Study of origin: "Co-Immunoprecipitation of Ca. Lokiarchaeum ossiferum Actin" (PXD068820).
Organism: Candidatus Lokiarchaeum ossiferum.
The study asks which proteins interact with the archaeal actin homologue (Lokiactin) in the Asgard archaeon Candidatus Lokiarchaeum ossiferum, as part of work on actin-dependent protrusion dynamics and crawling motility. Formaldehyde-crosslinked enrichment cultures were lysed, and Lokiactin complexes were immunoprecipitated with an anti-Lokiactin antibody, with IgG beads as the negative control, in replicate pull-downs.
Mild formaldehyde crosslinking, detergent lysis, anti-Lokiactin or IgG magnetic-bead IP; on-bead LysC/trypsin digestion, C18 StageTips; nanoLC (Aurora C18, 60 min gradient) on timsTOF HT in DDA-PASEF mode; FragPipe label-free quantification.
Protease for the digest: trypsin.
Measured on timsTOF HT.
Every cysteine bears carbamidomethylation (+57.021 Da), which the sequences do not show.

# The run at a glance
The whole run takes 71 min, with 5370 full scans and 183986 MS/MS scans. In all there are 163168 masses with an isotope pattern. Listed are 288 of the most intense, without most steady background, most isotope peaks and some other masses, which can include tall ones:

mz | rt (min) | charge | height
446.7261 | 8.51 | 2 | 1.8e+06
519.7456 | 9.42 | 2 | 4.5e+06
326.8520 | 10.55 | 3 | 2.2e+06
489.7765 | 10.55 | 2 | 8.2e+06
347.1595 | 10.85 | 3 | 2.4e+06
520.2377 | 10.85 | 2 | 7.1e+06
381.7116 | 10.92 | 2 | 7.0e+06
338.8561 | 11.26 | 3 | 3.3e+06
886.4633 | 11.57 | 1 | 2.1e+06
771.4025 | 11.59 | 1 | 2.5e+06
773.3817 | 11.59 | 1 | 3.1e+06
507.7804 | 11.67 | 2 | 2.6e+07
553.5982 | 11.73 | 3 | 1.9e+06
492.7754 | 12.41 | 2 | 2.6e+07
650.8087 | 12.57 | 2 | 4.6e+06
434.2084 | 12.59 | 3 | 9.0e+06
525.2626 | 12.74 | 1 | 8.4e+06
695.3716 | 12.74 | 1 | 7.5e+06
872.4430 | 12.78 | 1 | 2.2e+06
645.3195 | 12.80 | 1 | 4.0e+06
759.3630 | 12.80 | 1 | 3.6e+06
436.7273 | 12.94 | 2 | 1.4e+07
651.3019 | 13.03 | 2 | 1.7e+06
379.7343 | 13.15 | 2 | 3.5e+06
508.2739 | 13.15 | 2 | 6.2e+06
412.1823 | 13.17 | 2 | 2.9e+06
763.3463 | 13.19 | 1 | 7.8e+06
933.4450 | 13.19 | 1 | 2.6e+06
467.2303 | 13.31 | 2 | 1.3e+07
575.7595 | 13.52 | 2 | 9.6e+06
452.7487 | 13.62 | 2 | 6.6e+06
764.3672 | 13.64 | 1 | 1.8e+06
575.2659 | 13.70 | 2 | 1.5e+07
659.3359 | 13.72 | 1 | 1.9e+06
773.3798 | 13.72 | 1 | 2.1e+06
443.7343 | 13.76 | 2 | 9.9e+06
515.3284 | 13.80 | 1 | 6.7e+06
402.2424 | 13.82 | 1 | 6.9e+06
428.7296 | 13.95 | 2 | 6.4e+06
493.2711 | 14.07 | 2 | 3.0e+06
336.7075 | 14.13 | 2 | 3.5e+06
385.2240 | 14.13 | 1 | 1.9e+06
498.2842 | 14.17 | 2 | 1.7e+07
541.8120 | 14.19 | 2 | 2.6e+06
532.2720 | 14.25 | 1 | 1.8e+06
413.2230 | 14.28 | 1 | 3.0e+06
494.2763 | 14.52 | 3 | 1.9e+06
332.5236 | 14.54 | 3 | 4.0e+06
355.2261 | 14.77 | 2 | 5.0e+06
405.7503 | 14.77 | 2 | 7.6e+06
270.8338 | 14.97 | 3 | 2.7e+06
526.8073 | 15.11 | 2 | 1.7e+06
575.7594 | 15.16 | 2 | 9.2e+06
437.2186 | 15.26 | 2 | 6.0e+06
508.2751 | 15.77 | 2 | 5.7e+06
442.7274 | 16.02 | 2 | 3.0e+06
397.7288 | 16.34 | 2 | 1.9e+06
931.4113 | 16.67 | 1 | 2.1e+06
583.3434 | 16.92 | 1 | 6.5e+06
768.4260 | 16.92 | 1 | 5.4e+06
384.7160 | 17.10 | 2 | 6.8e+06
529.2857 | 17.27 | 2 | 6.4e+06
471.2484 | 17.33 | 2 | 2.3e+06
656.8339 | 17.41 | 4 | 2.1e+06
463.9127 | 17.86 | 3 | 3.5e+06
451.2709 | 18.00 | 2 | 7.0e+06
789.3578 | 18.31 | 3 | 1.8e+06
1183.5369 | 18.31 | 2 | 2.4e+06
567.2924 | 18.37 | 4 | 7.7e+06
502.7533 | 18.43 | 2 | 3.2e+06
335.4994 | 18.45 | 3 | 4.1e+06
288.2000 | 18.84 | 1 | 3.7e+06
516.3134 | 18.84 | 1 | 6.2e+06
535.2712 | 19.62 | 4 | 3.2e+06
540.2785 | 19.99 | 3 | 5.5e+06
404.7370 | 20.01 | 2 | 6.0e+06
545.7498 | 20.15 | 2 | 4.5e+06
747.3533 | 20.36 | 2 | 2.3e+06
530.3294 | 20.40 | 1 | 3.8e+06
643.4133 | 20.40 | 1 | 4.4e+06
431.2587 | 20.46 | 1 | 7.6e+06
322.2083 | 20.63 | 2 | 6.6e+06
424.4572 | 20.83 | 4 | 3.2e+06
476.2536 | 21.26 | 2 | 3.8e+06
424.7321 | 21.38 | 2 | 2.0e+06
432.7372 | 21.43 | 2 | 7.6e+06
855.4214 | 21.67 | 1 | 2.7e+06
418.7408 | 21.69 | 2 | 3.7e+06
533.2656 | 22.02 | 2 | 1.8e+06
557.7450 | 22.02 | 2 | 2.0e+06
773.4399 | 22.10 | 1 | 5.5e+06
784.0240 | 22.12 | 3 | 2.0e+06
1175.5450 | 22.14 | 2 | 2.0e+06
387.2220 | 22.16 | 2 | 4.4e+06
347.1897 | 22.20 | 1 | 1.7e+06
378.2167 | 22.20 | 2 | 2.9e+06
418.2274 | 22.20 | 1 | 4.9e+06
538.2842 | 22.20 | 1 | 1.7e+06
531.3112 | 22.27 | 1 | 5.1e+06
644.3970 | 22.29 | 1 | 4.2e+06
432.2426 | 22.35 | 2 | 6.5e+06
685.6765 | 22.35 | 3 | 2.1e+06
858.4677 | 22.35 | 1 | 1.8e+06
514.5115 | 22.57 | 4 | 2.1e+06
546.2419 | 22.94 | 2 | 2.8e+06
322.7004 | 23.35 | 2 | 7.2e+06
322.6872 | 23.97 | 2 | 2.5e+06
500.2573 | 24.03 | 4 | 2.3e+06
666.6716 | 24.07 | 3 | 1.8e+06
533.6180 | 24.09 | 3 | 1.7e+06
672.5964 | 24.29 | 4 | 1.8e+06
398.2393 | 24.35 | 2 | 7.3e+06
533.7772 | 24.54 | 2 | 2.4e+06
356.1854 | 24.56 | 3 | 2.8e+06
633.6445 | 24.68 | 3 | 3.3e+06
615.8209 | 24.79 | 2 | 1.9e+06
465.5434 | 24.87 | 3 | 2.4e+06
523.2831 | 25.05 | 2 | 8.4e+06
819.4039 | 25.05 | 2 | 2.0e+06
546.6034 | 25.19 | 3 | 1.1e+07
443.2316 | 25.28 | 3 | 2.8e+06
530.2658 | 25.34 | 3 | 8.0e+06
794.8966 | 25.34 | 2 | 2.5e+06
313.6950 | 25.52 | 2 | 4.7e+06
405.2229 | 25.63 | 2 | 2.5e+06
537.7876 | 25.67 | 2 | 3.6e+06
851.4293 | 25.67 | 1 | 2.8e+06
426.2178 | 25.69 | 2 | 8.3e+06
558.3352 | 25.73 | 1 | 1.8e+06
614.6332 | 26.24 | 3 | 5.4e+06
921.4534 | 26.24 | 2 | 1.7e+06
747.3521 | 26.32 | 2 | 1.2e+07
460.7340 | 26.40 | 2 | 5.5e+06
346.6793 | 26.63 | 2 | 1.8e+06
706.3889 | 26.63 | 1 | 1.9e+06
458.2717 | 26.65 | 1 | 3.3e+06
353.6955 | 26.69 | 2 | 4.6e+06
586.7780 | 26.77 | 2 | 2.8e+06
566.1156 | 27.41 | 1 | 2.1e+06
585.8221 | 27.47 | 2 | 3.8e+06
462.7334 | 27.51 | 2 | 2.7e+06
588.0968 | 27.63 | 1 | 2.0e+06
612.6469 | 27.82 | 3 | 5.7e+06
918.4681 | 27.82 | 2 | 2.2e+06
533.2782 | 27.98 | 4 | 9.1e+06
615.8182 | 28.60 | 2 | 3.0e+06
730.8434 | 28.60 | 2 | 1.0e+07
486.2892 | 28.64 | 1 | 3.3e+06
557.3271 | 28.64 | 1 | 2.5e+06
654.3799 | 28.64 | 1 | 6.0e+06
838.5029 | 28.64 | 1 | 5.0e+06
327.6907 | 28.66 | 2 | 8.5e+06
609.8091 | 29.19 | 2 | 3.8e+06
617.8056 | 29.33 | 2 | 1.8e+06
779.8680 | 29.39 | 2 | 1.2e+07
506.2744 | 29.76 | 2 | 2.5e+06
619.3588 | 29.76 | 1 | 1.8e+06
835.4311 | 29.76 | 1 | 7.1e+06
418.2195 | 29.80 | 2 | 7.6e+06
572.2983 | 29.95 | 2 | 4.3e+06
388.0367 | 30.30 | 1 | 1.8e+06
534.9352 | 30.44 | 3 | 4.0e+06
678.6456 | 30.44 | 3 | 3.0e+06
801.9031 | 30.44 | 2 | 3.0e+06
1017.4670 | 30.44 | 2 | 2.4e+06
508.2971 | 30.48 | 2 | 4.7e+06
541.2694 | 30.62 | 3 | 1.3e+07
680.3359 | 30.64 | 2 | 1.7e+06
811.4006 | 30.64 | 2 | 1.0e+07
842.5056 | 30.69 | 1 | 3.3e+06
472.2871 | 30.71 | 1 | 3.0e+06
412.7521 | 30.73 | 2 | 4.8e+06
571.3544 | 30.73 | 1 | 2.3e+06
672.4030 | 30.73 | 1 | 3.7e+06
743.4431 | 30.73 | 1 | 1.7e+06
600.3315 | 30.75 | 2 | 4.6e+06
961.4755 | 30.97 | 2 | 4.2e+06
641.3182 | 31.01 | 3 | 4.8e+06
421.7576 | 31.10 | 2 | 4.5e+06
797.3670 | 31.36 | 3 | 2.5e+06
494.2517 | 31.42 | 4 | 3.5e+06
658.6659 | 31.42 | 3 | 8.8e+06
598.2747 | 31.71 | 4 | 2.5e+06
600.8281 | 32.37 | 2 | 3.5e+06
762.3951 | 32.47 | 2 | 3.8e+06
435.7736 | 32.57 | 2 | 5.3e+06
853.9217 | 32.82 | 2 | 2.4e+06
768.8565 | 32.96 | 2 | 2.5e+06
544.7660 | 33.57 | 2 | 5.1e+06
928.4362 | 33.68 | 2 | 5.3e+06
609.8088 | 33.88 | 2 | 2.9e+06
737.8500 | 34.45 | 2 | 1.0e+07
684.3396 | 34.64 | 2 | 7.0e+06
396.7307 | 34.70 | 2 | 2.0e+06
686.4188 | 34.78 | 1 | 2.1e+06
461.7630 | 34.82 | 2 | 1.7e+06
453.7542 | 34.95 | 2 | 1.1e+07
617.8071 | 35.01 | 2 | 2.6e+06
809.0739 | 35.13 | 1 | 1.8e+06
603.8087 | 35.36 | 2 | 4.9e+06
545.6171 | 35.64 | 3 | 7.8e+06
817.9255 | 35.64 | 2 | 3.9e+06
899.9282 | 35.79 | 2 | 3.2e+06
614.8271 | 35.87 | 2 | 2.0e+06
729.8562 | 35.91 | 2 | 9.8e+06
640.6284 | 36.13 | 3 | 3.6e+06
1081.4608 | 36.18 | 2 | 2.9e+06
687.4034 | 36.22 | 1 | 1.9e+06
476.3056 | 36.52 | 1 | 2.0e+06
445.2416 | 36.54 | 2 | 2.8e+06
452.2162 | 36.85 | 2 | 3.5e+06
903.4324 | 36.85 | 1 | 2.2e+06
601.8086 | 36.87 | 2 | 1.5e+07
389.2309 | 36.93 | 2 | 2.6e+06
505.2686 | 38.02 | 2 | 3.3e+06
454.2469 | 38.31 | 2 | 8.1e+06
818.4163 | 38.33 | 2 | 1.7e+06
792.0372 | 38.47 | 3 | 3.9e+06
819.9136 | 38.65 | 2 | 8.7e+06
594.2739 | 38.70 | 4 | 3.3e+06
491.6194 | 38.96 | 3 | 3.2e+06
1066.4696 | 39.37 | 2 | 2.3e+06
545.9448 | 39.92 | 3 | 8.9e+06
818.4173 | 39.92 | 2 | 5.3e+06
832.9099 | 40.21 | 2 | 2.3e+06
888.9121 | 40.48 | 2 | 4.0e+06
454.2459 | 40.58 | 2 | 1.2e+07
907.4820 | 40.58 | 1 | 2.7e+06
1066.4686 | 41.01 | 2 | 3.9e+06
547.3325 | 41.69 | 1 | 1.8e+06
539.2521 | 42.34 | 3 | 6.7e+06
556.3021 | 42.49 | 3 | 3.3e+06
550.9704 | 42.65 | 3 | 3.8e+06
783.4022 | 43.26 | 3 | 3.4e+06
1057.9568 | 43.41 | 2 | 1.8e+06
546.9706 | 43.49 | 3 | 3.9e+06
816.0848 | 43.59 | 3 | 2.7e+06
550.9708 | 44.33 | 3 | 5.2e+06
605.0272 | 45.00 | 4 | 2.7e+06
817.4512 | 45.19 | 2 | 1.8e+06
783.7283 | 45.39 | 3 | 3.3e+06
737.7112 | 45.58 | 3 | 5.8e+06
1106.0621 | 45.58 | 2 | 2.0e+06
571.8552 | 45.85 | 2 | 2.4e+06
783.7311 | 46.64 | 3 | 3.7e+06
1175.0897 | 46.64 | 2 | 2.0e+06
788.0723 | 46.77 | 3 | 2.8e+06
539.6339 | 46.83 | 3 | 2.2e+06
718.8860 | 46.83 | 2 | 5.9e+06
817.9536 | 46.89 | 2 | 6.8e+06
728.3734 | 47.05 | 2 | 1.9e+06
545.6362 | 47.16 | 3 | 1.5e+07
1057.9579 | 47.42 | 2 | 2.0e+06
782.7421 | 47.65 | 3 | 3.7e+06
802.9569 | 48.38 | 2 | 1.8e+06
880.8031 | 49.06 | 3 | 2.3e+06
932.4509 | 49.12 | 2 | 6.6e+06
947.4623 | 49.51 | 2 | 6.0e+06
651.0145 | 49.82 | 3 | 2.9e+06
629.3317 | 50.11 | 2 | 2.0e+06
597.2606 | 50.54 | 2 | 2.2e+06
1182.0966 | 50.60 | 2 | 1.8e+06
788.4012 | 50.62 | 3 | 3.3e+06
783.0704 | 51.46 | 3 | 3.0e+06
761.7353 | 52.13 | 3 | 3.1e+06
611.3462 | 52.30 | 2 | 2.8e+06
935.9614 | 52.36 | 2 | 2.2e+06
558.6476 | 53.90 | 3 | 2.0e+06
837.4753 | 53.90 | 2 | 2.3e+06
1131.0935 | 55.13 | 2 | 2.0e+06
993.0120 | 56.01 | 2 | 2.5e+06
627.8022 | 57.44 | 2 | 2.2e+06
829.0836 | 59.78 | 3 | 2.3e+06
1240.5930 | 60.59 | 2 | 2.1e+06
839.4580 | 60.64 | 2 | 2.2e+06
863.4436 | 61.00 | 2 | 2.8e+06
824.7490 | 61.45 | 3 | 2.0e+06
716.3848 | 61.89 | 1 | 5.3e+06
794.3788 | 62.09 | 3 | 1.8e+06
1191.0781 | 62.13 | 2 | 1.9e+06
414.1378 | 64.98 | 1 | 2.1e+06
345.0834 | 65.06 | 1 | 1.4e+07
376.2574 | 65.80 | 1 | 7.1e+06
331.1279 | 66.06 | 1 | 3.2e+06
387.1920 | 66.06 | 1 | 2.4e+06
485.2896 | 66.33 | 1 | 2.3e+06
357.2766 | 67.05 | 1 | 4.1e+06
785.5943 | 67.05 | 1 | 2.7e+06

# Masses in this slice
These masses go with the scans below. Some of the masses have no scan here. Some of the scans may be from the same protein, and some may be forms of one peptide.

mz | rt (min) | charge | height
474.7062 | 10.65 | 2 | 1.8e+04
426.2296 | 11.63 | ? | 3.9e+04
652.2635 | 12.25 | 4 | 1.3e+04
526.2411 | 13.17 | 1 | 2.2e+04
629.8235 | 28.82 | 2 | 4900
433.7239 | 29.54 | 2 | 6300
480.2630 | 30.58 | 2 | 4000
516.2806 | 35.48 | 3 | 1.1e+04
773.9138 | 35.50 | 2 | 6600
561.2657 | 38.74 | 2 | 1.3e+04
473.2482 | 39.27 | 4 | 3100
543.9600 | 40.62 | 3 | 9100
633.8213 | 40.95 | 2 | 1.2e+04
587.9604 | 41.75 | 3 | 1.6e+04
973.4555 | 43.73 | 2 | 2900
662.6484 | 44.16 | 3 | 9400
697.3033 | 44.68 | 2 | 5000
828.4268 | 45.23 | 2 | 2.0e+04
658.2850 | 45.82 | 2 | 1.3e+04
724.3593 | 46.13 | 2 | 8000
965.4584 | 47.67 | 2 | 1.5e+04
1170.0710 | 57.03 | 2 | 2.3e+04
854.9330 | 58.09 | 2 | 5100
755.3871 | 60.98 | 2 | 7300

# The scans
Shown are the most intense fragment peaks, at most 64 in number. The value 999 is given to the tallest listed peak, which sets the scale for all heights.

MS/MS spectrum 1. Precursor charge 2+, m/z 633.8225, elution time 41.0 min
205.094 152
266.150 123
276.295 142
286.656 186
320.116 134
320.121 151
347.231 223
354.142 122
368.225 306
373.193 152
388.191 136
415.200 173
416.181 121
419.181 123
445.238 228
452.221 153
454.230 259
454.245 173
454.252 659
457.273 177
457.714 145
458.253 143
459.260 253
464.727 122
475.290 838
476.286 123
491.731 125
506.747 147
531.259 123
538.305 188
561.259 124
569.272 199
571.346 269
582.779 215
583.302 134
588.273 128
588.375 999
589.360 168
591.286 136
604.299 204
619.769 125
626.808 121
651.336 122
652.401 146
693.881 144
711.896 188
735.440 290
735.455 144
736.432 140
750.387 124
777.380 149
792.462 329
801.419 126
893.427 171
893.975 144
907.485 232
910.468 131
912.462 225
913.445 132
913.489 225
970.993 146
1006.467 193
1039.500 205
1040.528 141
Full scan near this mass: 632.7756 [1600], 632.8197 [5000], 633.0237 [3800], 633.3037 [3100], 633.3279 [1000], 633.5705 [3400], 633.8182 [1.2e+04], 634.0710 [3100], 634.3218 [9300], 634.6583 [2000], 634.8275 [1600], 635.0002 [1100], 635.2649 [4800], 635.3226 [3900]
Hits:
1. INEEMLINYK 55%
From: GNAT family N-acetyltransferase (NEF87_000086, A0ABY6HMK6), if the peptide is right
Peak labels: 1039.500 -> y8+, 893.427 -> y7-NH3+, 910.468 -> y7+

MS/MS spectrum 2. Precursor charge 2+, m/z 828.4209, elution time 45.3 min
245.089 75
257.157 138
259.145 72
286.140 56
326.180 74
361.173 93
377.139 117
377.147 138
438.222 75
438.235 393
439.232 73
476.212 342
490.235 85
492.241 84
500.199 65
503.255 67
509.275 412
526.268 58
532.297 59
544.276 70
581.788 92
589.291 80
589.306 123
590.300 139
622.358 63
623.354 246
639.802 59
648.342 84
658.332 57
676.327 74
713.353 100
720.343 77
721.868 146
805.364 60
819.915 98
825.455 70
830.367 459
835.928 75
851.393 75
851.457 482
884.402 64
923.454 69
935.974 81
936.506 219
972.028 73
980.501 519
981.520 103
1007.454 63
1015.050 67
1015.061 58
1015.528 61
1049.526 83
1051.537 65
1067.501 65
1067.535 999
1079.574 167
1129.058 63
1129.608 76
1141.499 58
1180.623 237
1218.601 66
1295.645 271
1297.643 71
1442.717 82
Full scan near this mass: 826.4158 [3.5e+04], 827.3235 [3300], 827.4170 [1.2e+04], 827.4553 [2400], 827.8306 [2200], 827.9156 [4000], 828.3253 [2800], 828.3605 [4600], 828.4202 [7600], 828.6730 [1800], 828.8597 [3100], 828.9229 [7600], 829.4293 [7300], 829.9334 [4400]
Hits:
1. VNFDLSETQLAYQK 99%
From: Crotonobetainyl-CoA reductase (NEF87_000329, A0ABY6HN94)
Peak labels: 1067.535 -> y9+, 980.501 -> y8+, 851.457 -> y7+, 509.275 -> y4+, 438.235 -> y3+, 476.212 -> b4+, 1295.645 -> y11+, 1180.623 -> y10+, 721.868 -> y12++, 377.147 -> NFD internal, 713.353 -> y12-NH3++, 819.915 -> parent-NH3++, 492.241 -> y4-NH3+, 1049.526 -> y9-H2O+, 1442.717 -> y12+, 589.291 -> b5+, 676.327 -> b6+, 1218.601 -> b11+, 622.358 -> y5+, 805.364 -> b7+, 639.802 -> y11-NH3++

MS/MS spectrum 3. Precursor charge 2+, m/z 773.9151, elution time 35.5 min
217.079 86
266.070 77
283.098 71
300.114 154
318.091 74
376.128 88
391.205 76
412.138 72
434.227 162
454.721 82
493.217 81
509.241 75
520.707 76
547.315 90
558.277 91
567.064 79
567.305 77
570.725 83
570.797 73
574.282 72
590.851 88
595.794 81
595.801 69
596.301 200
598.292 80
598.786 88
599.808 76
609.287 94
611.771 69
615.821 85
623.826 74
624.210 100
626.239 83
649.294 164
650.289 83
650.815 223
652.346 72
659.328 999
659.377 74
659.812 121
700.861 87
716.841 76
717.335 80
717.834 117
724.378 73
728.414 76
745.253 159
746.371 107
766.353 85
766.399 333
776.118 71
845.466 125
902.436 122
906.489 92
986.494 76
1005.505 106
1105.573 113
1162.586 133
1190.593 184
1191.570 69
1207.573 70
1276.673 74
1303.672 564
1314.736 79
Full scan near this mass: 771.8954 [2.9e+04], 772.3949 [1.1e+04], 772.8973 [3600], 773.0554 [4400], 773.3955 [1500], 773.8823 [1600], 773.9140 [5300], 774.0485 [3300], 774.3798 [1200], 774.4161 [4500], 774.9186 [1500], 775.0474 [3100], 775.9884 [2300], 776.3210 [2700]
Hits:
1. RAYEEGLTNVGIPK 90%
From: Crotonobetainyl-CoA reductase (NEF87_000329, A0ABY6HN94)
Peak labels: 1303.672 -> b12+, 1190.593 -> b11+, 649.294 -> b5+, 1162.586 -> a11+, 902.436 -> b8-H2O+, 558.277 -> b10-H2O++, 700.861 -> b13++, 595.794 -> b11++, 391.205 -> b3+, 509.241 -> b9-NH3++, 652.346 -> b12++

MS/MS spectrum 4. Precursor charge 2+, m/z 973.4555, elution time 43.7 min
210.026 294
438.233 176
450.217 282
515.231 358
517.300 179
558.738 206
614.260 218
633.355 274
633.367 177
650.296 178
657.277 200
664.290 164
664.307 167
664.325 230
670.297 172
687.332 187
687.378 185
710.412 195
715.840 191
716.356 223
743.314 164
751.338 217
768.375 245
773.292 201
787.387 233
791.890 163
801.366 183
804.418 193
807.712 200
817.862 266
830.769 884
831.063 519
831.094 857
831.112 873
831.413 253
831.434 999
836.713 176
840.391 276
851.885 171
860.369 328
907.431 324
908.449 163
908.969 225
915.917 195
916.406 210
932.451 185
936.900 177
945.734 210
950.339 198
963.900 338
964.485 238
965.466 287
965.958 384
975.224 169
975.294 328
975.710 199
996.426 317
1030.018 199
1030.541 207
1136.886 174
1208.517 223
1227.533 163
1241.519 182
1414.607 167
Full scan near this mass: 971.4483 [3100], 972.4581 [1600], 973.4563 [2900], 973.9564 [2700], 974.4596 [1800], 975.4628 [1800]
Hits:
1. LISFATSETGMGSDVAGM[+15.9949]R 90%
From: Crotonobetainyl-CoA reductase (NEF87_000329, A0ABY6HN94)
Peak labels: 831.434 -> b8-H2O+, 860.369 -> y17++, 996.426 -> y10+, 450.217 -> y4+, 633.355 -> b6+, 1208.517 -> y12-H2O+, 751.338 -> y7+, 657.277 -> y13++, 664.307 -> y6+, 1414.607 -> y14+, 743.314 -> y15++

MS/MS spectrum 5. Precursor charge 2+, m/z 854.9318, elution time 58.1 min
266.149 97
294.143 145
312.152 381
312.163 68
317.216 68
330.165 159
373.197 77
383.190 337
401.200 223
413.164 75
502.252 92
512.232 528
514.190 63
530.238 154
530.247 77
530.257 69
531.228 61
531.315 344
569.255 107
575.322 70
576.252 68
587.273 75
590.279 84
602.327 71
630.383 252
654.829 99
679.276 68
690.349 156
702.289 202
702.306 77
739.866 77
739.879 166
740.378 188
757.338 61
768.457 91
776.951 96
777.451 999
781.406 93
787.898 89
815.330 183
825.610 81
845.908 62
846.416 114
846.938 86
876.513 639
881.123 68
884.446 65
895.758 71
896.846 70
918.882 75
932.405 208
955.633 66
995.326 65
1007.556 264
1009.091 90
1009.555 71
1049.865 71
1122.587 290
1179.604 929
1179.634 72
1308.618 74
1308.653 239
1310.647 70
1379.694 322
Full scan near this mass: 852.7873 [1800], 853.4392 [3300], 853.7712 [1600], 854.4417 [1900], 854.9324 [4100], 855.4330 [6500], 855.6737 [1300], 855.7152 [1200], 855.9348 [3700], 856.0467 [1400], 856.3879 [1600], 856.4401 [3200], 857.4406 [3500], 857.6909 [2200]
Hits:
1. ETVAEGDMVFVDVLGK 99%
From: peptidylprolyl isomerase (NEF87_003691, A0ABY6HVI2)
Peak labels: 777.451 -> y7+, 1179.604 -> y11+, 876.513 -> y8+, 512.232 -> b5-H2O+, 312.152 -> b3-H2O+, 531.315 -> y5+, 383.190 -> b4-H2O+, 1379.694 -> y13+, 1122.587 -> y10+, 1007.556 -> y9+, 630.383 -> y6+, 1308.653 -> y12+, 401.200 -> b4+, 932.405 -> b9+, 702.289 -> b7+, 740.378 -> y14++ isotope, 815.330 -> b8-H2O+, 739.879 -> y14++, 330.165 -> b3+, 690.349 -> y13++, 846.416 -> parent-NH3++, 569.255 -> b6-H2O+, 654.829 -> y12++, 781.406 -> y15-H2O++, 502.252 -> a5+, 530.247 -> b5+, 587.273 -> b6+, 317.216 -> y3+, 845.908 -> parent-H2O++

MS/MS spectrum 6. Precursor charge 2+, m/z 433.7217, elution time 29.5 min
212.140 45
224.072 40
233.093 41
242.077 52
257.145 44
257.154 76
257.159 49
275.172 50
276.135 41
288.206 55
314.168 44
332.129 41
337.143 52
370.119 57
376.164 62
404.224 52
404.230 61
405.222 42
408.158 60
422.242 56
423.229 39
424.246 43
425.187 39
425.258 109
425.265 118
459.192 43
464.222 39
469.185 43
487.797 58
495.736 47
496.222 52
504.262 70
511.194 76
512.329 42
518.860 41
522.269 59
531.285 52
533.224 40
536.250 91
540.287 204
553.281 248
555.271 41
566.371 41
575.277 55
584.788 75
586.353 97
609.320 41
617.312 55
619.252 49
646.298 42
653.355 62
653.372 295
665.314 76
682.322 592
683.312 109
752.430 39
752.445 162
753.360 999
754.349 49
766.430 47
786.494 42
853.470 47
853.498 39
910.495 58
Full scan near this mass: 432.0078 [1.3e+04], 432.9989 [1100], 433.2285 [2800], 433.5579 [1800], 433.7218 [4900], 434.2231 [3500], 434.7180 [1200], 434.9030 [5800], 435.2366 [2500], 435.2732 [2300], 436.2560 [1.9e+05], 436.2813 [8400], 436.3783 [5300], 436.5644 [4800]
Hits:
1. IAEMFQK 85%
From: Crotonobetainyl-CoA reductase (NEF87_000329, A0ABY6HN94)
Peak labels: 753.360 -> y6+, 682.322 -> y5+, 553.281 -> y4+, 536.250 -> y4-NH3+, 404.230 -> y3-H2O+, 408.158 -> EMF internal, 422.242 -> y3+, 275.172 -> y2+, 257.159 -> y2-H2O+, 314.168 -> b3+, 332.129 -> AEM internal

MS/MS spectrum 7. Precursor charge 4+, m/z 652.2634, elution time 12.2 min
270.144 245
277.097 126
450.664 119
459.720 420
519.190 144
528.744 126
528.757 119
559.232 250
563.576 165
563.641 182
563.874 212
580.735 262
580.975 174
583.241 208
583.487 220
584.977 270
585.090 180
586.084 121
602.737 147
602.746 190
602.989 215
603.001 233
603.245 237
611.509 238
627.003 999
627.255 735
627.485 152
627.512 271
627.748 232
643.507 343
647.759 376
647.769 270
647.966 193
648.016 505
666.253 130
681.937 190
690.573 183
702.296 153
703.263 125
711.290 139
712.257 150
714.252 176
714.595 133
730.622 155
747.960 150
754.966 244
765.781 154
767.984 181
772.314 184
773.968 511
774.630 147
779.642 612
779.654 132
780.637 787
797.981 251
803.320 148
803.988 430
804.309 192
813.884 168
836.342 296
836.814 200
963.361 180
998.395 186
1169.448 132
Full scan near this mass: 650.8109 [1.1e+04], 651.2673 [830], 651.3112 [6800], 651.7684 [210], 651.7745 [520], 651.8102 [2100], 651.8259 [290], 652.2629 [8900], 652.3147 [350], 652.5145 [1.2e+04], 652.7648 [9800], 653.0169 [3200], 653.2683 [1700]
Hits:
1. TPAPVAEHDHEHDHDHDHDHEE 90%
From: peptidylprolyl isomerase (NEF87_003691, A0ABY6HVI2)
Peak labels: 627.003 -> y21++++, 627.255 -> y21++++ isotope, 779.642 -> y19+++, 648.016 -> parent-NH3++++, 459.720 -> b9++, 647.759 -> parent-H2O++++, 584.977 -> y19++++, 270.144 -> b3+, 603.245 -> y20++++ 2nd isotope, 602.989 -> y20++++ isotope, 690.573 -> y16+++, 714.252 -> y17+++, 563.576 -> b15+++, 803.320 -> y20+++, 602.737 -> y20++++, 666.253 -> y5+, 450.664 -> y7-H2O++

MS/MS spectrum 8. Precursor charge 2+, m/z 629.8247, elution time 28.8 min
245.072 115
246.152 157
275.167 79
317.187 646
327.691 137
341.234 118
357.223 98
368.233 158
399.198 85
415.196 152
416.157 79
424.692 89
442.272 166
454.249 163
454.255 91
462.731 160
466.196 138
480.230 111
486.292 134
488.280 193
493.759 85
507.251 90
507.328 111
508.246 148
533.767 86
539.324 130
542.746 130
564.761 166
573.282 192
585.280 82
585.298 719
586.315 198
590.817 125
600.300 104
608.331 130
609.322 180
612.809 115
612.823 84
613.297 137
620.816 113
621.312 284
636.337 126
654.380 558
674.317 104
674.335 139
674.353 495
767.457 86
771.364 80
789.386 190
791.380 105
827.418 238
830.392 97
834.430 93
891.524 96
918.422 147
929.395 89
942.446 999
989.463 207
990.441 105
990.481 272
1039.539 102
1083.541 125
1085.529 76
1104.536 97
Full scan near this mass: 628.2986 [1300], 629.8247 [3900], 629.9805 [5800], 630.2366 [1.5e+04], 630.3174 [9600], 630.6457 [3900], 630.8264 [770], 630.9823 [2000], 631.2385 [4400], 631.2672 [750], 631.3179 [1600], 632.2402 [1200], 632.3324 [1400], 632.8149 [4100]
Hits:
1. LRAEDIEDAAR 99%
From: Crotonobetainyl-CoA reductase (NEF87_000329, A0ABY6HN94)
Peak labels: 942.446 -> b8+, 585.298 -> b5+, 317.187 -> y3+, 674.353 -> y6+, 621.312 -> parent-NH3++, 827.418 -> b7+, 989.463 -> y9+, 573.282 -> y10++, 789.386 -> y7+, 564.761 -> y10-NH3++, 462.731 -> b8-H2O++, 246.152 -> y2+, 415.196 -> y4-NH3+, 918.422 -> y8+, 341.234 -> b3+, 620.816 -> parent-H2O++, 507.251 -> b9++, 533.767 -> b10-H2O++, 771.364 -> y7-H2O+

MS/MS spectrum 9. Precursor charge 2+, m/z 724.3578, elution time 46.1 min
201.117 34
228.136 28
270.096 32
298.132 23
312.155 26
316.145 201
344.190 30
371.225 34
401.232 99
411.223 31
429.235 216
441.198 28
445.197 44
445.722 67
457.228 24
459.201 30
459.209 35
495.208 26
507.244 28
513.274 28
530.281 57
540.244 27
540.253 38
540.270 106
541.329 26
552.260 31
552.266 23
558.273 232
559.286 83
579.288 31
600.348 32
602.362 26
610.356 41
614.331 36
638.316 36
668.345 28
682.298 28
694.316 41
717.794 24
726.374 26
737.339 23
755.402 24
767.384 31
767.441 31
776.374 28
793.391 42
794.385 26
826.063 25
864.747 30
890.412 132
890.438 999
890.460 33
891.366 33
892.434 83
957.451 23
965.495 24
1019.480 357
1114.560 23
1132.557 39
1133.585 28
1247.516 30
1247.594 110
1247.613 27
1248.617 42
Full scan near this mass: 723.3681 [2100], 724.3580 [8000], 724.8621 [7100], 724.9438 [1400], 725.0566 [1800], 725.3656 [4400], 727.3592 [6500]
Hits:
1. TVDLEPVDAFGER 99%
From: peptidylprolyl isomerase (NEF87_003691, A0ABY6HVI2)
Peak labels: 890.438 -> y8+, 1019.480 -> y9+, 558.273 -> b5+, 429.235 -> b4+, 1247.594 -> y11+, 540.270 -> b5-H2O+, 445.722 -> y8++, 530.281 -> a5+, 793.391 -> y7+, 694.316 -> y6+, 1132.557 -> y10+, 411.223 -> b4-H2O+, 579.288 -> y5+, 441.198 -> EPVD internal, 312.155 -> PVD internal, 457.228 -> VDLE internal, 1114.560 -> y10-H2O+

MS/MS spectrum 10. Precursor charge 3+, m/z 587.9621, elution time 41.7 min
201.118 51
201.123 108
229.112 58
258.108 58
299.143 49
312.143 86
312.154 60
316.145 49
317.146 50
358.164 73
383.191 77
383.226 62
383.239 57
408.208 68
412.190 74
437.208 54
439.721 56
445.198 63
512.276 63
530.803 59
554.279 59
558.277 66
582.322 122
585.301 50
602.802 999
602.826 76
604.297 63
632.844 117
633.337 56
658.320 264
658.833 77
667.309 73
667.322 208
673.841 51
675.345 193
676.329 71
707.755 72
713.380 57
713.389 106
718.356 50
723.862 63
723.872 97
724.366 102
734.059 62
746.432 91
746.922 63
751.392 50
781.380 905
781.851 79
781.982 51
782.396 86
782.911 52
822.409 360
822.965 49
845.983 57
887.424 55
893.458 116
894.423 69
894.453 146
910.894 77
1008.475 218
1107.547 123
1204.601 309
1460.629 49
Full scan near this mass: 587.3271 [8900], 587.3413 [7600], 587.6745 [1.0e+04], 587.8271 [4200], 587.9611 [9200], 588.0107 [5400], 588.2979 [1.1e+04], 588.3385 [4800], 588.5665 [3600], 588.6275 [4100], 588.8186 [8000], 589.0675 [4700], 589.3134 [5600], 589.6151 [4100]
Compared with scan 9, the neutral mass is about 314.16 Da heavier. The peaks in common include that scan's b5+. Shifted by that mass, divided by the ion's charge: that scan's y5+ to 893.458 (y8+ here), y6+ to 1008.475 (y9+ here), y7+ to 1107.547 (y10+ here), y8+ to 1204.601 (y11+ here), y8++ to 602.802 (y11++ here).
Hits:
1. TVDLEPVDAFGEREGK 99%
From: peptidylprolyl isomerase (NEF87_003691, A0ABY6HVI2)
Peak labels: 602.802 -> y11++, 781.380 -> y14++, 822.409 -> y7+, 1204.601 -> y11+, 658.320 -> y6-NH3+, 1008.475 -> y9+, 667.322 -> y12++, 675.345 -> y6+, 1107.547 -> y10+, 893.458 -> y8+, 201.123 -> b2+, 724.366 -> y13++ isotope, 383.191 -> PVDA internal, 358.164 -> DLE internal, 558.277 -> b5+, 723.862 -> y13++, 312.154 -> PVD internal, 554.279 -> y10++, 316.145 -> b3+

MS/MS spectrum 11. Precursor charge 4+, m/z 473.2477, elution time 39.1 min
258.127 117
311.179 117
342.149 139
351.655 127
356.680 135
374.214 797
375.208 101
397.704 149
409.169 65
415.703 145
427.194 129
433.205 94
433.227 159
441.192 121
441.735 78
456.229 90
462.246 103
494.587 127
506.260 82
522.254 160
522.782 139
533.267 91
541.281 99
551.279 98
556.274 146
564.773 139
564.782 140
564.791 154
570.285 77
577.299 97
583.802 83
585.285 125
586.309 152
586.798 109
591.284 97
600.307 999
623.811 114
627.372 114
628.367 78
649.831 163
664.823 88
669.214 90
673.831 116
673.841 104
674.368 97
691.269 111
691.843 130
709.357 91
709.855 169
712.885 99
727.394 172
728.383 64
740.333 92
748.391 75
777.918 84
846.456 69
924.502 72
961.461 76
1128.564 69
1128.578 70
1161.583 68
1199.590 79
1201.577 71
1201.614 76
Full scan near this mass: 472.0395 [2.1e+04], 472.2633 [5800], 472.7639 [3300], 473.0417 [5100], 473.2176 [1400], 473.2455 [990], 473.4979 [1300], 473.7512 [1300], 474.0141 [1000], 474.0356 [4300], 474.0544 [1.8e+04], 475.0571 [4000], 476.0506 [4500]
Hits:
1. TFSHTRPMIGAFAVGAAR 90%
From: Crotonobetainyl-CoA reductase (NEF87_000329, A0ABY6HN94)
Peak labels: 600.307 -> b11++, 374.214 -> y4+, 556.274 -> b10-NH3++, 564.782 -> b10++, 356.680 -> b6-H2O++, 673.841 -> b12++, 674.368 -> y7-NH3+, 709.357 -> b13++, 664.823 -> b12-H2O++, 777.918 -> y15++, 506.260 -> b14+++, 1199.590 -> b11+, 1128.564 -> b10+

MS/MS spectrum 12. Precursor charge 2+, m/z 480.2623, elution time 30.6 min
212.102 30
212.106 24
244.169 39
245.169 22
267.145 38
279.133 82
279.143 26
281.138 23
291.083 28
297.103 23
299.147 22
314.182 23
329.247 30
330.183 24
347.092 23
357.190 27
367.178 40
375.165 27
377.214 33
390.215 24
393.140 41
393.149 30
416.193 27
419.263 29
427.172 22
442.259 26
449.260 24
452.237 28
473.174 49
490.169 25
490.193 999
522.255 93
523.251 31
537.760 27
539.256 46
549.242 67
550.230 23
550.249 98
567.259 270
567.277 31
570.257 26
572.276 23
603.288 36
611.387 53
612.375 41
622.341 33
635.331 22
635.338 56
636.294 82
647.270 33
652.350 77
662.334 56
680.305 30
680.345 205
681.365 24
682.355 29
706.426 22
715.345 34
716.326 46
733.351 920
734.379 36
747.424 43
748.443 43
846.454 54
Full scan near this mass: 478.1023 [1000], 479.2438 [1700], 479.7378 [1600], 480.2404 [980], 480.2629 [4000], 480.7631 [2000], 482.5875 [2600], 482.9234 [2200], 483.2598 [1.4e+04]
Hits:
1. LLPNYDPK 60%
From: peptidylprolyl isomerase (NEF87_003691, A0ABY6HVI2), if the peptide is right
Peak labels: 490.193 -> PNYD internal, 733.351 -> y6+, 522.255 -> y4+, 636.294 -> y5+, 716.326 -> y6-NH3+, 393.140 -> NYD internal, 367.178 -> y6++, 244.169 -> y2+, 715.345 -> y6-H2O+, 375.165 -> PNY internal

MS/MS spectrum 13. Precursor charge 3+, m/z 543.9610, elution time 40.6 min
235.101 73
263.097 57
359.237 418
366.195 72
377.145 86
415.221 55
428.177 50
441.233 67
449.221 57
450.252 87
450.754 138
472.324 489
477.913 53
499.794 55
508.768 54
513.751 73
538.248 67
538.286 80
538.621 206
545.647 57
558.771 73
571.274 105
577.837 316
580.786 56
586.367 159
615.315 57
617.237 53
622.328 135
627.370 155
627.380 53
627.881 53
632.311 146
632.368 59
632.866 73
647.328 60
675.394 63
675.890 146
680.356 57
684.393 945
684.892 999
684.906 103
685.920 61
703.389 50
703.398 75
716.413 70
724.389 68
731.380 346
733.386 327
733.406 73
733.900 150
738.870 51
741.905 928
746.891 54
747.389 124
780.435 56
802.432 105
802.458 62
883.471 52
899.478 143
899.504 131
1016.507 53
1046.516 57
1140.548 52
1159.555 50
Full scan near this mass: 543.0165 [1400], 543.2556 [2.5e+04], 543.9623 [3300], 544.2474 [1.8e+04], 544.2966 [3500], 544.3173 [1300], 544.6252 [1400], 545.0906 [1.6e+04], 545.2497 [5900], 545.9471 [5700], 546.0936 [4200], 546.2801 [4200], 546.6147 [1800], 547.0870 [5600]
Hits:
1. FDNVRVPSENILAR 99%
From: Crotonobetainyl-CoA reductase (NEF87_000329, A0ABY6HN94)
Peak labels: 684.892 -> y12++ isotope, 684.393 -> y12++, 741.905 -> y13++, 472.324 -> y4+, 359.237 -> y3+, 731.380 -> b6+, 733.386 -> y13-NH3++, 577.837 -> y10++, 586.367 -> y5+, 627.370 -> y11++, 632.311 -> b5+, 899.504 -> y8+, 571.274 -> b10-NH3++, 802.432 -> y7+, 450.252 -> y8++, 377.145 -> b3+, 538.286 -> parent-NH3+++, 513.751 -> b9-H2O++, 366.195 -> b6++, 675.394 -> y12-H2O++, 1140.548 -> b10-H2O+, 428.177 -> PSEN internal, 703.389 -> a6+

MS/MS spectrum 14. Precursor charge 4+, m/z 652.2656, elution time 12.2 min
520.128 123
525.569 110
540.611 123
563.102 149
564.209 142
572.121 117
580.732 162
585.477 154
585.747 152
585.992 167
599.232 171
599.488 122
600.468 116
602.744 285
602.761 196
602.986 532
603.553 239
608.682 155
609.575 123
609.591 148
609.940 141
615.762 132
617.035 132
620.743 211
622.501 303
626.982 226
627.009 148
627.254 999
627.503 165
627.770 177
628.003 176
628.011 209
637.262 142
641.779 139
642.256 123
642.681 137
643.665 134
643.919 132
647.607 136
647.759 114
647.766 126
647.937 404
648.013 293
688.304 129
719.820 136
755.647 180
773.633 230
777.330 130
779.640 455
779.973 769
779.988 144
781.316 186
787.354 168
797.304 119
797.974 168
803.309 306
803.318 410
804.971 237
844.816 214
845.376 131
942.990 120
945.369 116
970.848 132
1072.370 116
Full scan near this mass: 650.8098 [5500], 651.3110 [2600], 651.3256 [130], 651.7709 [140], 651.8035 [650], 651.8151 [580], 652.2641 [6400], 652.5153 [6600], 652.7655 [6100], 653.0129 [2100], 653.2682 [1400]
Same precursor as scan 7 and at about the same time. The peaks in common include scan 7's y19+++, y20+++, y20++++ and y21++++.
Hits:
1. TPAPVAEHDHEHDHDHDHDHEE 90%
From: peptidylprolyl isomerase (NEF87_003691, A0ABY6HVI2)
Peak labels: 779.973 -> y19+++ isotope, 779.640 -> y19+++, 803.318 -> y20+++, 648.013 -> parent-NH3++++, 602.744 -> y20++++, 844.816 -> y13++, 787.354 -> b14++, 627.009 -> y21++++, 647.607 -> b17+++, 970.848 -> y15++, 777.330 -> b20+++, 647.759 -> parent-H2O++++

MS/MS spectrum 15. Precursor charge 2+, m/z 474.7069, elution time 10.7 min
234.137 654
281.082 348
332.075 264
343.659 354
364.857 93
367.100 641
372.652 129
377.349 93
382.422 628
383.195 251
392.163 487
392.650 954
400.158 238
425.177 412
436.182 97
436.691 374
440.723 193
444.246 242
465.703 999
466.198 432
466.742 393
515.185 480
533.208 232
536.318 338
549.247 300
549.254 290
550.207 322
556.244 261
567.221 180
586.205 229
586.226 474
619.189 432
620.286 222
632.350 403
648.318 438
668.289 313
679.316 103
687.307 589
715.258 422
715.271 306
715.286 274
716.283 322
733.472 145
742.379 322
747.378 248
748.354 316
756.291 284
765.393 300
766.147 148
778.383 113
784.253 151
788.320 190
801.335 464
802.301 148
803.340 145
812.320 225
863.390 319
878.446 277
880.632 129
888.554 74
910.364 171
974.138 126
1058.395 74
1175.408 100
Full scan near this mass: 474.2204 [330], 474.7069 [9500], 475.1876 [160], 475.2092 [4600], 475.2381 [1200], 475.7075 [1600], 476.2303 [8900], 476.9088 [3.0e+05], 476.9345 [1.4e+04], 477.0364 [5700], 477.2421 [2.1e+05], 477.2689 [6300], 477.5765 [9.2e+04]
Hits:
1. FDHDAESK 99%
From: peptidylprolyl isomerase (NEF87_003691, A0ABY6HVI2)
Peak labels: 465.703 -> parent-H2O++, 392.650 -> b7-H2O++, 392.163 -> y7-H2O++, 515.185 -> b4+, 586.226 -> b5+, 801.335 -> y7+, 466.198 -> parent-NH3++, 343.659 -> y6++, 668.289 -> y6-H2O+, 715.271 -> b6+, 549.254 -> y5+, 400.158 -> b3+, 802.301 -> b7+

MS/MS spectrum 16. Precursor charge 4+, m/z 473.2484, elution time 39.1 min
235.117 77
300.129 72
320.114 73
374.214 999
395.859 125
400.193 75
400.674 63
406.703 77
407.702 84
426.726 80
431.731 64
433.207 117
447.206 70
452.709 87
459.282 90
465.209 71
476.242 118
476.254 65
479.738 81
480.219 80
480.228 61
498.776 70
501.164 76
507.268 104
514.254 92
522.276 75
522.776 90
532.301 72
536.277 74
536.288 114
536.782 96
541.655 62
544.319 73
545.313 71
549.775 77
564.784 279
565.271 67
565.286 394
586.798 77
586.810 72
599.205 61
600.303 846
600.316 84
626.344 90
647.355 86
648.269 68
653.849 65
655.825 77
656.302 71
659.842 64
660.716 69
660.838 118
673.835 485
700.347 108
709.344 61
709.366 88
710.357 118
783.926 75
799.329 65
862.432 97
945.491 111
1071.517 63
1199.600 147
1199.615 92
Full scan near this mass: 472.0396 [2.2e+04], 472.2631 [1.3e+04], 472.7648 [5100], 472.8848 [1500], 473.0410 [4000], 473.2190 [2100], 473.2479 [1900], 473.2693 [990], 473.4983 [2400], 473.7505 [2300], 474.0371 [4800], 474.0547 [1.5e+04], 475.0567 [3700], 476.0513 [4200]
The same precursor as scan 11 and at about the same time. The peaks in common include scan 11's b10++, b11+, b11++, b12++ and y4+.
Hits:
1. TFSHTRPMIGAFAVGAAR 90%
From: Crotonobetainyl-CoA reductase (NEF87_000329, A0ABY6HN94)
Peak labels: 374.214 -> y4+, 600.303 -> b11++, 673.835 -> b12++, 564.784 -> b10++, 1199.600 -> b11+, 945.491 -> parent++, 700.347 -> b13-H2O++, 536.782 -> b9++ isotope, 536.277 -> b9++, 544.319 -> y6+

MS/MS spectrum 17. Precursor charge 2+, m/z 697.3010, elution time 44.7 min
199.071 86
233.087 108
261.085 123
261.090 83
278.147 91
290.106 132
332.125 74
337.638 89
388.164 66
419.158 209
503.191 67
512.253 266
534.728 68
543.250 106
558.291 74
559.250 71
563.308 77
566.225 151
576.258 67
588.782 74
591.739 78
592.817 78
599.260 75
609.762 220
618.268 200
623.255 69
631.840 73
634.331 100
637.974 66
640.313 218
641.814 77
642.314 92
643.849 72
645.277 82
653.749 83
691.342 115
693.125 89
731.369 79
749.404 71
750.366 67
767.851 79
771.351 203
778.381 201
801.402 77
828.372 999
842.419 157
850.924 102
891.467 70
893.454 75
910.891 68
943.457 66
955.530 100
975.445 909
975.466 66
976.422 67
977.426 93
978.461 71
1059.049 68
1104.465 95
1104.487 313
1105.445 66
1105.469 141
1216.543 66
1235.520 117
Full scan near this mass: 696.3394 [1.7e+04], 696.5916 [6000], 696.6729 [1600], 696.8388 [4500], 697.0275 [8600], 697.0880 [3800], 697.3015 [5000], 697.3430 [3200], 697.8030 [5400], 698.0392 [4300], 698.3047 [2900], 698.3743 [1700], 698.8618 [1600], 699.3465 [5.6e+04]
Hits:
1. SAMEFGMQYAMK 99%
From: Crotonobetainyl-CoA reductase (NEF87_000329, A0ABY6HN94)
Peak labels: 828.372 -> y7+, 975.445 -> y8+, 1104.487 -> y9+, 512.253 -> y4+, 609.762 -> y10-NH3++, 640.313 -> y5+, 419.158 -> b4+, 771.351 -> y6+, 618.268 -> y10++, 566.225 -> b5+, 1235.520 -> y10+, 261.090 -> ME internal, 645.277 -> y11-NH3++, 332.125 -> AME internal, 623.255 -> b6+

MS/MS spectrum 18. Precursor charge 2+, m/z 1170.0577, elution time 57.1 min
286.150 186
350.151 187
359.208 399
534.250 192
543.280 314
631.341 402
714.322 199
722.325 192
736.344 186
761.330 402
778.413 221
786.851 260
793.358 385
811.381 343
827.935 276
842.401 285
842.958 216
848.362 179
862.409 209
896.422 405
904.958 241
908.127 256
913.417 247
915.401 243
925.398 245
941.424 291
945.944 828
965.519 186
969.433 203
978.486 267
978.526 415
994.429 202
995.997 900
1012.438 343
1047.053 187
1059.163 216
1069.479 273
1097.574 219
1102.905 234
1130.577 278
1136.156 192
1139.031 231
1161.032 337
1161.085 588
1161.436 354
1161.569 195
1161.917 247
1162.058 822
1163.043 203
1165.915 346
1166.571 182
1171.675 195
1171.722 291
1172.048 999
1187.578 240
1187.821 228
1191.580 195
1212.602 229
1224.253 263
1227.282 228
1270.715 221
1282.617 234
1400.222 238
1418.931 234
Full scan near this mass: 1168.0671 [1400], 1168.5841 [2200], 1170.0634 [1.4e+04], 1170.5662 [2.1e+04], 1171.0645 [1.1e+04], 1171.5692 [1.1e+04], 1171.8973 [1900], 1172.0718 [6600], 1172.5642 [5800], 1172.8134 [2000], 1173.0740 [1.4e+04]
Hits:
1. YWVTNGGYADYASIFATTNPK 90%
From: Crotonobetainyl-CoA reductase (NEF87_000329, A0ABY6HN94)
Peak labels: 945.944 -> y18++, 978.526 -> y9+, 631.341 -> y6+, 761.330 -> b7-NH3+, 1012.438 -> b9+, 1161.032 -> parent-H2O++, 543.280 -> y5-NH3+, 941.424 -> b8+, 913.417 -> a8+, 778.413 -> y7+, 994.429 -> b9-H2O+, 350.151 -> b2+

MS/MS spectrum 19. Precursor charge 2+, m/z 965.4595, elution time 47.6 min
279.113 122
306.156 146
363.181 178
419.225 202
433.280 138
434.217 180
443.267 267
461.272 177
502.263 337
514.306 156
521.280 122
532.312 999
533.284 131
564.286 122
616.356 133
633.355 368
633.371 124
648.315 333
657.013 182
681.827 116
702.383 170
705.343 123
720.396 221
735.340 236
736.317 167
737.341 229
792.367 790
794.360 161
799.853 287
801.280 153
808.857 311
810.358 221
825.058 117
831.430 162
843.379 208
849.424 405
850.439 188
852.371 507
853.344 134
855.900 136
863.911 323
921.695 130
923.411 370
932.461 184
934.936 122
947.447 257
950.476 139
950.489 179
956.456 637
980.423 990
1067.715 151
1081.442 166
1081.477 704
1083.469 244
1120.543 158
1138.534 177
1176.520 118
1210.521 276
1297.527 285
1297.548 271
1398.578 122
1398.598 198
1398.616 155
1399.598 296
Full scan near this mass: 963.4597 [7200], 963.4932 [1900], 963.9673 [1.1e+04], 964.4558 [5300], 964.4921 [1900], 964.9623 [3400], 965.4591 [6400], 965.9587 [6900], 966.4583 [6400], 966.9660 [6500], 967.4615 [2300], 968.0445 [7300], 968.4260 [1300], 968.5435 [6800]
Against scan 4, this peptide measures about 15.99 Da lighter. The peaks in common include that scan's b6+. Shifted by that mass: that scan's y4+ to 434.217, y6+ to 648.315, y7+ to 735.340, y10+ to 980.423, y14+ to 1398.598.
Hits:
1. LISFATSETGMGSDVAGMR 99%
From: Crotonobetainyl-CoA reductase (NEF87_000329, A0ABY6HN94)
Peak labels: 532.312 -> b5+, 980.423 -> y10+, 792.367 -> y8+, 1081.477 -> y11+, 956.456 -> parent-H2O++, 852.371 -> y17++, 849.424 -> b8+, 923.411 -> y9+, 633.355 -> b6+, 648.315 -> y6+, 808.857 -> y16++, 1399.598 -> y14+ isotope, 799.853 -> y16-H2O++, 1210.521 -> y12+, 1297.548 -> y13+, 443.267 -> b4-H2O+, 735.340 -> y7+, 720.396 -> b7+, 843.379 -> y17-H2O++, 419.225 -> ISFA internal, 1398.598 -> y14+, 932.461 -> b9-H2O+, 434.217 -> y4+, 950.489 -> b9+, 363.181 -> y3+, 461.272 -> b4+, 1138.534 -> b11+, 702.383 -> b7-H2O+, 831.430 -> b8-H2O+, 1120.543 -> b11-H2O+, 514.306 -> b5-H2O+, 306.156 -> y2+, 433.280 -> a4+, 533.284 -> y5+

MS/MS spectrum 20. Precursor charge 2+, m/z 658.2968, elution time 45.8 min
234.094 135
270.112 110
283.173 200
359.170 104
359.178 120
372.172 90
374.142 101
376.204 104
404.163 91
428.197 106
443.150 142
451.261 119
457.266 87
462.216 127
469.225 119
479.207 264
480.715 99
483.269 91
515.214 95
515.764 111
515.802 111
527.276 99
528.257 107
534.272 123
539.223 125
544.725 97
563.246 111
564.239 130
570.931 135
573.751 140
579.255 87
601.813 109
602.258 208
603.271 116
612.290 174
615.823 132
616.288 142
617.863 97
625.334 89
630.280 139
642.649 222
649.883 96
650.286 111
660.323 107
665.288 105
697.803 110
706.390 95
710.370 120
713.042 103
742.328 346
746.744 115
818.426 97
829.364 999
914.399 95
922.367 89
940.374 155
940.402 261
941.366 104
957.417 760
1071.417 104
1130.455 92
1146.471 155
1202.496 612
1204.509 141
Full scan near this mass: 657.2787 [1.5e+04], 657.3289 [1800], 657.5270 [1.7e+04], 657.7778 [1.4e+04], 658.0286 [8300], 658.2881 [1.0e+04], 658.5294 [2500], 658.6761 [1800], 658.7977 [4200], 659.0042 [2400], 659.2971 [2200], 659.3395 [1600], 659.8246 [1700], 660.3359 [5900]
Hits:
1. LGGMQSMGEMFK 90%
From: peptidylprolyl isomerase (NEF87_003691, A0ABY6HVI2)
Peak labels: 829.364 -> y7+, 957.417 -> y8+, 1202.496 -> y11+, 742.328 -> y6+, 479.207 -> y8++, 940.402 -> y8-NH3+, 564.239 -> y10-H2O++, 359.178 -> b4+, 469.225 -> b5-H2O+, 1071.417 -> y9-NH3+, 544.725 -> y9++

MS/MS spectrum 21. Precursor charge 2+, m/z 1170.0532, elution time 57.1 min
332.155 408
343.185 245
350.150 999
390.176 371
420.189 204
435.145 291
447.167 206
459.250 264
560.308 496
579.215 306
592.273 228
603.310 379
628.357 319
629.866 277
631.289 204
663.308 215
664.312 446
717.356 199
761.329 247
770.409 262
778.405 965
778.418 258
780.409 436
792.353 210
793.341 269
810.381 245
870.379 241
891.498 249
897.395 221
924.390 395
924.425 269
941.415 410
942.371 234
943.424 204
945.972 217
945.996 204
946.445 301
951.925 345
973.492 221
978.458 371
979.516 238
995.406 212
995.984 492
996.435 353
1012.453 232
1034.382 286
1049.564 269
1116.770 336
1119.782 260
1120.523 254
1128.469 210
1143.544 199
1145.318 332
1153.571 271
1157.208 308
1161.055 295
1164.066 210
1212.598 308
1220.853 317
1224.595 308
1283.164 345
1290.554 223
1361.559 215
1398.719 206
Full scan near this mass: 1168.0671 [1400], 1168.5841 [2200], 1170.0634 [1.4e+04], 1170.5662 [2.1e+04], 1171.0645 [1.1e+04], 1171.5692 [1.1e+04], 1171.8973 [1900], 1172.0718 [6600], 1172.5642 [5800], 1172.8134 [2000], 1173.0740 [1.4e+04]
The same precursor as scan 18 and at about the same time. Recurring here: that scan's b2+, b8+, b9+ and y7+.
Hits:
1. YWVTNGGYADYASIFATTNPK 99%
From: Crotonobetainyl-CoA reductase (NEF87_000329, A0ABY6HN94)
Peak labels: 350.150 -> b2+, 778.405 -> y7+, 560.308 -> y5+, 664.312 -> b5+, 941.415 -> b8+, 924.390 -> b8-NH3+, 1161.055 -> parent-H2O++, 1049.564 -> y10+, 459.250 -> y4+, 891.498 -> y8+, 761.329 -> b7-NH3+, 1012.453 -> b9+, 1290.554 -> b11+, 1361.559 -> b12+, 995.406 -> b9-NH3+

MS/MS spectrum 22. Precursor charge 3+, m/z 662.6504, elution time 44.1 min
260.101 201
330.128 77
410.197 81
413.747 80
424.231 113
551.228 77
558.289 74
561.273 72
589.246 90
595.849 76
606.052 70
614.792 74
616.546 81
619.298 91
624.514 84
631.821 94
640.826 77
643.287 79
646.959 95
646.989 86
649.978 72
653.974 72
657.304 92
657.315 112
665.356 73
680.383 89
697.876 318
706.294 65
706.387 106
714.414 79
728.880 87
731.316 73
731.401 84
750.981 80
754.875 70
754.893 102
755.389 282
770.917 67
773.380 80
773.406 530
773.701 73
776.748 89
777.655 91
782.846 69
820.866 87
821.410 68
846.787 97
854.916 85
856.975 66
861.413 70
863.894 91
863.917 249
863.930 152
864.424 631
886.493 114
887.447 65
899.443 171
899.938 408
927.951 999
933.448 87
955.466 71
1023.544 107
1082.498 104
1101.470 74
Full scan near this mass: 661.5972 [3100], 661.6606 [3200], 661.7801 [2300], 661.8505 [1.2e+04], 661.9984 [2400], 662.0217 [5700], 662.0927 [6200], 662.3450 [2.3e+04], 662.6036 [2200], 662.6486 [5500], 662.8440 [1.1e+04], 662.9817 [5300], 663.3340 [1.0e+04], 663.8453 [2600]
Hits:
1. MGASMDLQEHLPDVDTVK 90%
From: peptidylprolyl isomerase (NEF87_003691, A0ABY6HVI2)
Peak labels: 927.951 -> y17++, 773.406 -> y7+, 755.389 -> y7-H2O+, 863.917 -> y15++, 260.101 -> b3+, 899.443 -> y16++, 886.493 -> y8+, 1023.544 -> y9+, 631.821 -> y11-H2O++, 854.916 -> y15-H2O++, 330.128 -> DVD internal, 640.826 -> y11++, 754.875 -> y13++, 706.294 -> b7+

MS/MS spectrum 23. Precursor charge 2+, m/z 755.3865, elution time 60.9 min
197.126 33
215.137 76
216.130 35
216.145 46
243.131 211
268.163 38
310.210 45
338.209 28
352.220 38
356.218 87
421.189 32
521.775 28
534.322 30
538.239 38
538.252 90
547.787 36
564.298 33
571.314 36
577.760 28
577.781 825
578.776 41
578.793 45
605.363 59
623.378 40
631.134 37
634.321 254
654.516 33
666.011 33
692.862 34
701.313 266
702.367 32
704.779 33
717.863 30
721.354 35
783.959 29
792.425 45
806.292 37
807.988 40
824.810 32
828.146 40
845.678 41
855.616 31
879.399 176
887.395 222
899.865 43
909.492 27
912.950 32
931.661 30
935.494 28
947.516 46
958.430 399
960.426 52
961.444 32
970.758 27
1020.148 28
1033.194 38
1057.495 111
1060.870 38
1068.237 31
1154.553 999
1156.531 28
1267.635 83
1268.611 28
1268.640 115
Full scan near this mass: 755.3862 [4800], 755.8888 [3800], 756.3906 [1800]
Hits:
1. EILPVAWYFDEK 99%
From: Crotonobetainyl-CoA reductase (NEF87_000329, A0ABY6HN94)
Peak labels: 1154.553 -> y9+, 577.781 -> y9++, 958.430 -> y7+, 701.313 -> y5+, 634.321 -> y10++, 887.395 -> y6+, 243.131 -> b2+, 1268.640 -> y10+ isotope, 1057.495 -> y8+, 538.252 -> y4+, 356.218 -> b3+, 1267.635 -> y10+, 215.137 -> a2+, 605.363 -> b6-H2O+, 310.210 -> LPV internal, 623.378 -> b6+, 421.189 -> AWY internal, 534.322 -> b5-H2O+, 338.209 -> b3-H2O+

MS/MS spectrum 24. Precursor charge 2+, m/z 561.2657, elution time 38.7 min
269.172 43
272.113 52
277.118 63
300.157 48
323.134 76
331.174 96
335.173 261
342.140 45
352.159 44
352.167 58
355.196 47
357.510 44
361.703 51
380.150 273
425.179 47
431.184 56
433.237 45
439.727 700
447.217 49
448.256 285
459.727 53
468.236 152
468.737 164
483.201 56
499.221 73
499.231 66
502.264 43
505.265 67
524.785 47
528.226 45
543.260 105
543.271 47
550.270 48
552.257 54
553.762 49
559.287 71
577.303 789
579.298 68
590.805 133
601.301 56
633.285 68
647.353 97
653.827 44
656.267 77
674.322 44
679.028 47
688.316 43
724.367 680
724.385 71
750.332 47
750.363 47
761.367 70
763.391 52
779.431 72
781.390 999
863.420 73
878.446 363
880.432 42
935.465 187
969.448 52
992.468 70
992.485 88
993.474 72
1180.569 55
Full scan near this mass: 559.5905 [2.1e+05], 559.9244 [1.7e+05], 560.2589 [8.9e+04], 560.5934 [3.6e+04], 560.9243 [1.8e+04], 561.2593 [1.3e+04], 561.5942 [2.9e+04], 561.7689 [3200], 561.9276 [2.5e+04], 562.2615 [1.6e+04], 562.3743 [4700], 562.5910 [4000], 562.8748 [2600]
Hits:
1. EGGPGFELGMK 99%
From: Crotonobetainyl-CoA reductase (NEF87_000329, A0ABY6HN94)
Peak labels: 781.390 -> y7+, 577.303 -> y5+, 439.727 -> y8++, 724.367 -> y6+, 878.446 -> y8+, 448.256 -> y4+, 380.150 -> b5-H2O+, 335.173 -> y3+, 935.465 -> y9+, 468.737 -> y9++ isotope, 468.236 -> y9++, 992.485 -> y10+, 656.267 -> b7-H2O+, 323.134 -> b4-H2O+, 559.287 -> y5-H2O+, 277.118 -> FE internal, 601.301 -> PGFELG internal, 552.257 -> parent-H2O++, 459.727 -> y9-NH3++, 763.391 -> y7-H2O+, 300.157 -> ELG internal

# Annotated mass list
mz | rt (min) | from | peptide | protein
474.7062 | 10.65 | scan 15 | FDHDAESK | peptidylprolyl isomerase (A0ABY6HVI2)
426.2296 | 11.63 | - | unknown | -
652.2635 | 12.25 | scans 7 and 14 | TPAPVAEHDHEHDHDHDHDHEE | peptidylprolyl isomerase (A0ABY6HVI2)
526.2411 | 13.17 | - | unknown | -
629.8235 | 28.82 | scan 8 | LRAEDIEDAAR | Crotonobetainyl-CoA reductase (A0ABY6HN94)
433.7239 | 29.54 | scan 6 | IAEMFQK | Crotonobetainyl-CoA reductase (A0ABY6HN94)
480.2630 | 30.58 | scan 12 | LLPNYDPK (uncertain) | peptidylprolyl isomerase (A0ABY6HVI2), if the peptide is right
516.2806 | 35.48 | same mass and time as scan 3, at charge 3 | RAYEEGLTNVGIPK | Crotonobetainyl-CoA reductase (A0ABY6HN94)
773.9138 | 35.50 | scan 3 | RAYEEGLTNVGIPK | Crotonobetainyl-CoA reductase (A0ABY6HN94)
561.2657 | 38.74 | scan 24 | EGGPGFELGMK | Crotonobetainyl-CoA reductase (A0ABY6HN94)
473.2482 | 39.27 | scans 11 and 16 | TFSHTRPMIGAFAVGAAR | Crotonobetainyl-CoA reductase (A0ABY6HN94)
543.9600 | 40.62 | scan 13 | FDNVRVPSENILAR | Crotonobetainyl-CoA reductase (A0ABY6HN94)
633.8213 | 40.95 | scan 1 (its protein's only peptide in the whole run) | INEEMLINYK (uncertain) | GNAT family N-acetyltransferase (A0ABY6HMK6), if the peptide is right (rests on one peptide)
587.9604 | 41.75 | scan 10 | TVDLEPVDAFGEREGK | peptidylprolyl isomerase (A0ABY6HVI2)
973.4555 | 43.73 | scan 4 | LISFATSETGMGSDVAGM[+15.9949]R | Crotonobetainyl-CoA reductase (A0ABY6HN94)
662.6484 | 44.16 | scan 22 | MGASMDLQEHLPDVDTVK | peptidylprolyl isomerase (A0ABY6HVI2)
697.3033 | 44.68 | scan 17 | SAMEFGMQYAMK | Crotonobetainyl-CoA reductase (A0ABY6HN94)
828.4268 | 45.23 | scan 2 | VNFDLSETQLAYQK | Crotonobetainyl-CoA reductase (A0ABY6HN94)
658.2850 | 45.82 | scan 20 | LGGMQSMGEMFK | peptidylprolyl isomerase (A0ABY6HVI2)
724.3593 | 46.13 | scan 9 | TVDLEPVDAFGER | peptidylprolyl isomerase (A0ABY6HVI2)
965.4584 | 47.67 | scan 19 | LISFATSETGMGSDVAGMR | Crotonobetainyl-CoA reductase (A0ABY6HN94)
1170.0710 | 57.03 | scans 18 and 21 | YWVTNGGYADYASIFATTNPK | Crotonobetainyl-CoA reductase (A0ABY6HN94)
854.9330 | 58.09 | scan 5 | ETVAEGDMVFVDVLGK | peptidylprolyl isomerase (A0ABY6HVI2)
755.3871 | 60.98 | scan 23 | EILPVAWYFDEK | Crotonobetainyl-CoA reductase (A0ABY6HN94)

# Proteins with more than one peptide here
- Scans 2, 3, 4, 6, 8, 11, 13, 16, 17, 18, 19, 21, 23 and 24: 11 peptides of Crotonobetainyl-CoA reductase (NEF87_000329, A0ABY6HN94). These scans cover residues 2-15, 24-35, 45-58, 120-138, 155-175, 214-268, 286-292 and 396-406 of its 450 residues.
- Scans 5, 7, 9, 10, 14, 15, 20 and 22: 7 peptides of peptidylprolyl isomerase (NEF87_003691, A0ABY6HVI2). These scans cover residues 42-57, 123-138, 219-238, 263-280 and 288-309 of its 309 residues. Scan 12 may belong here too.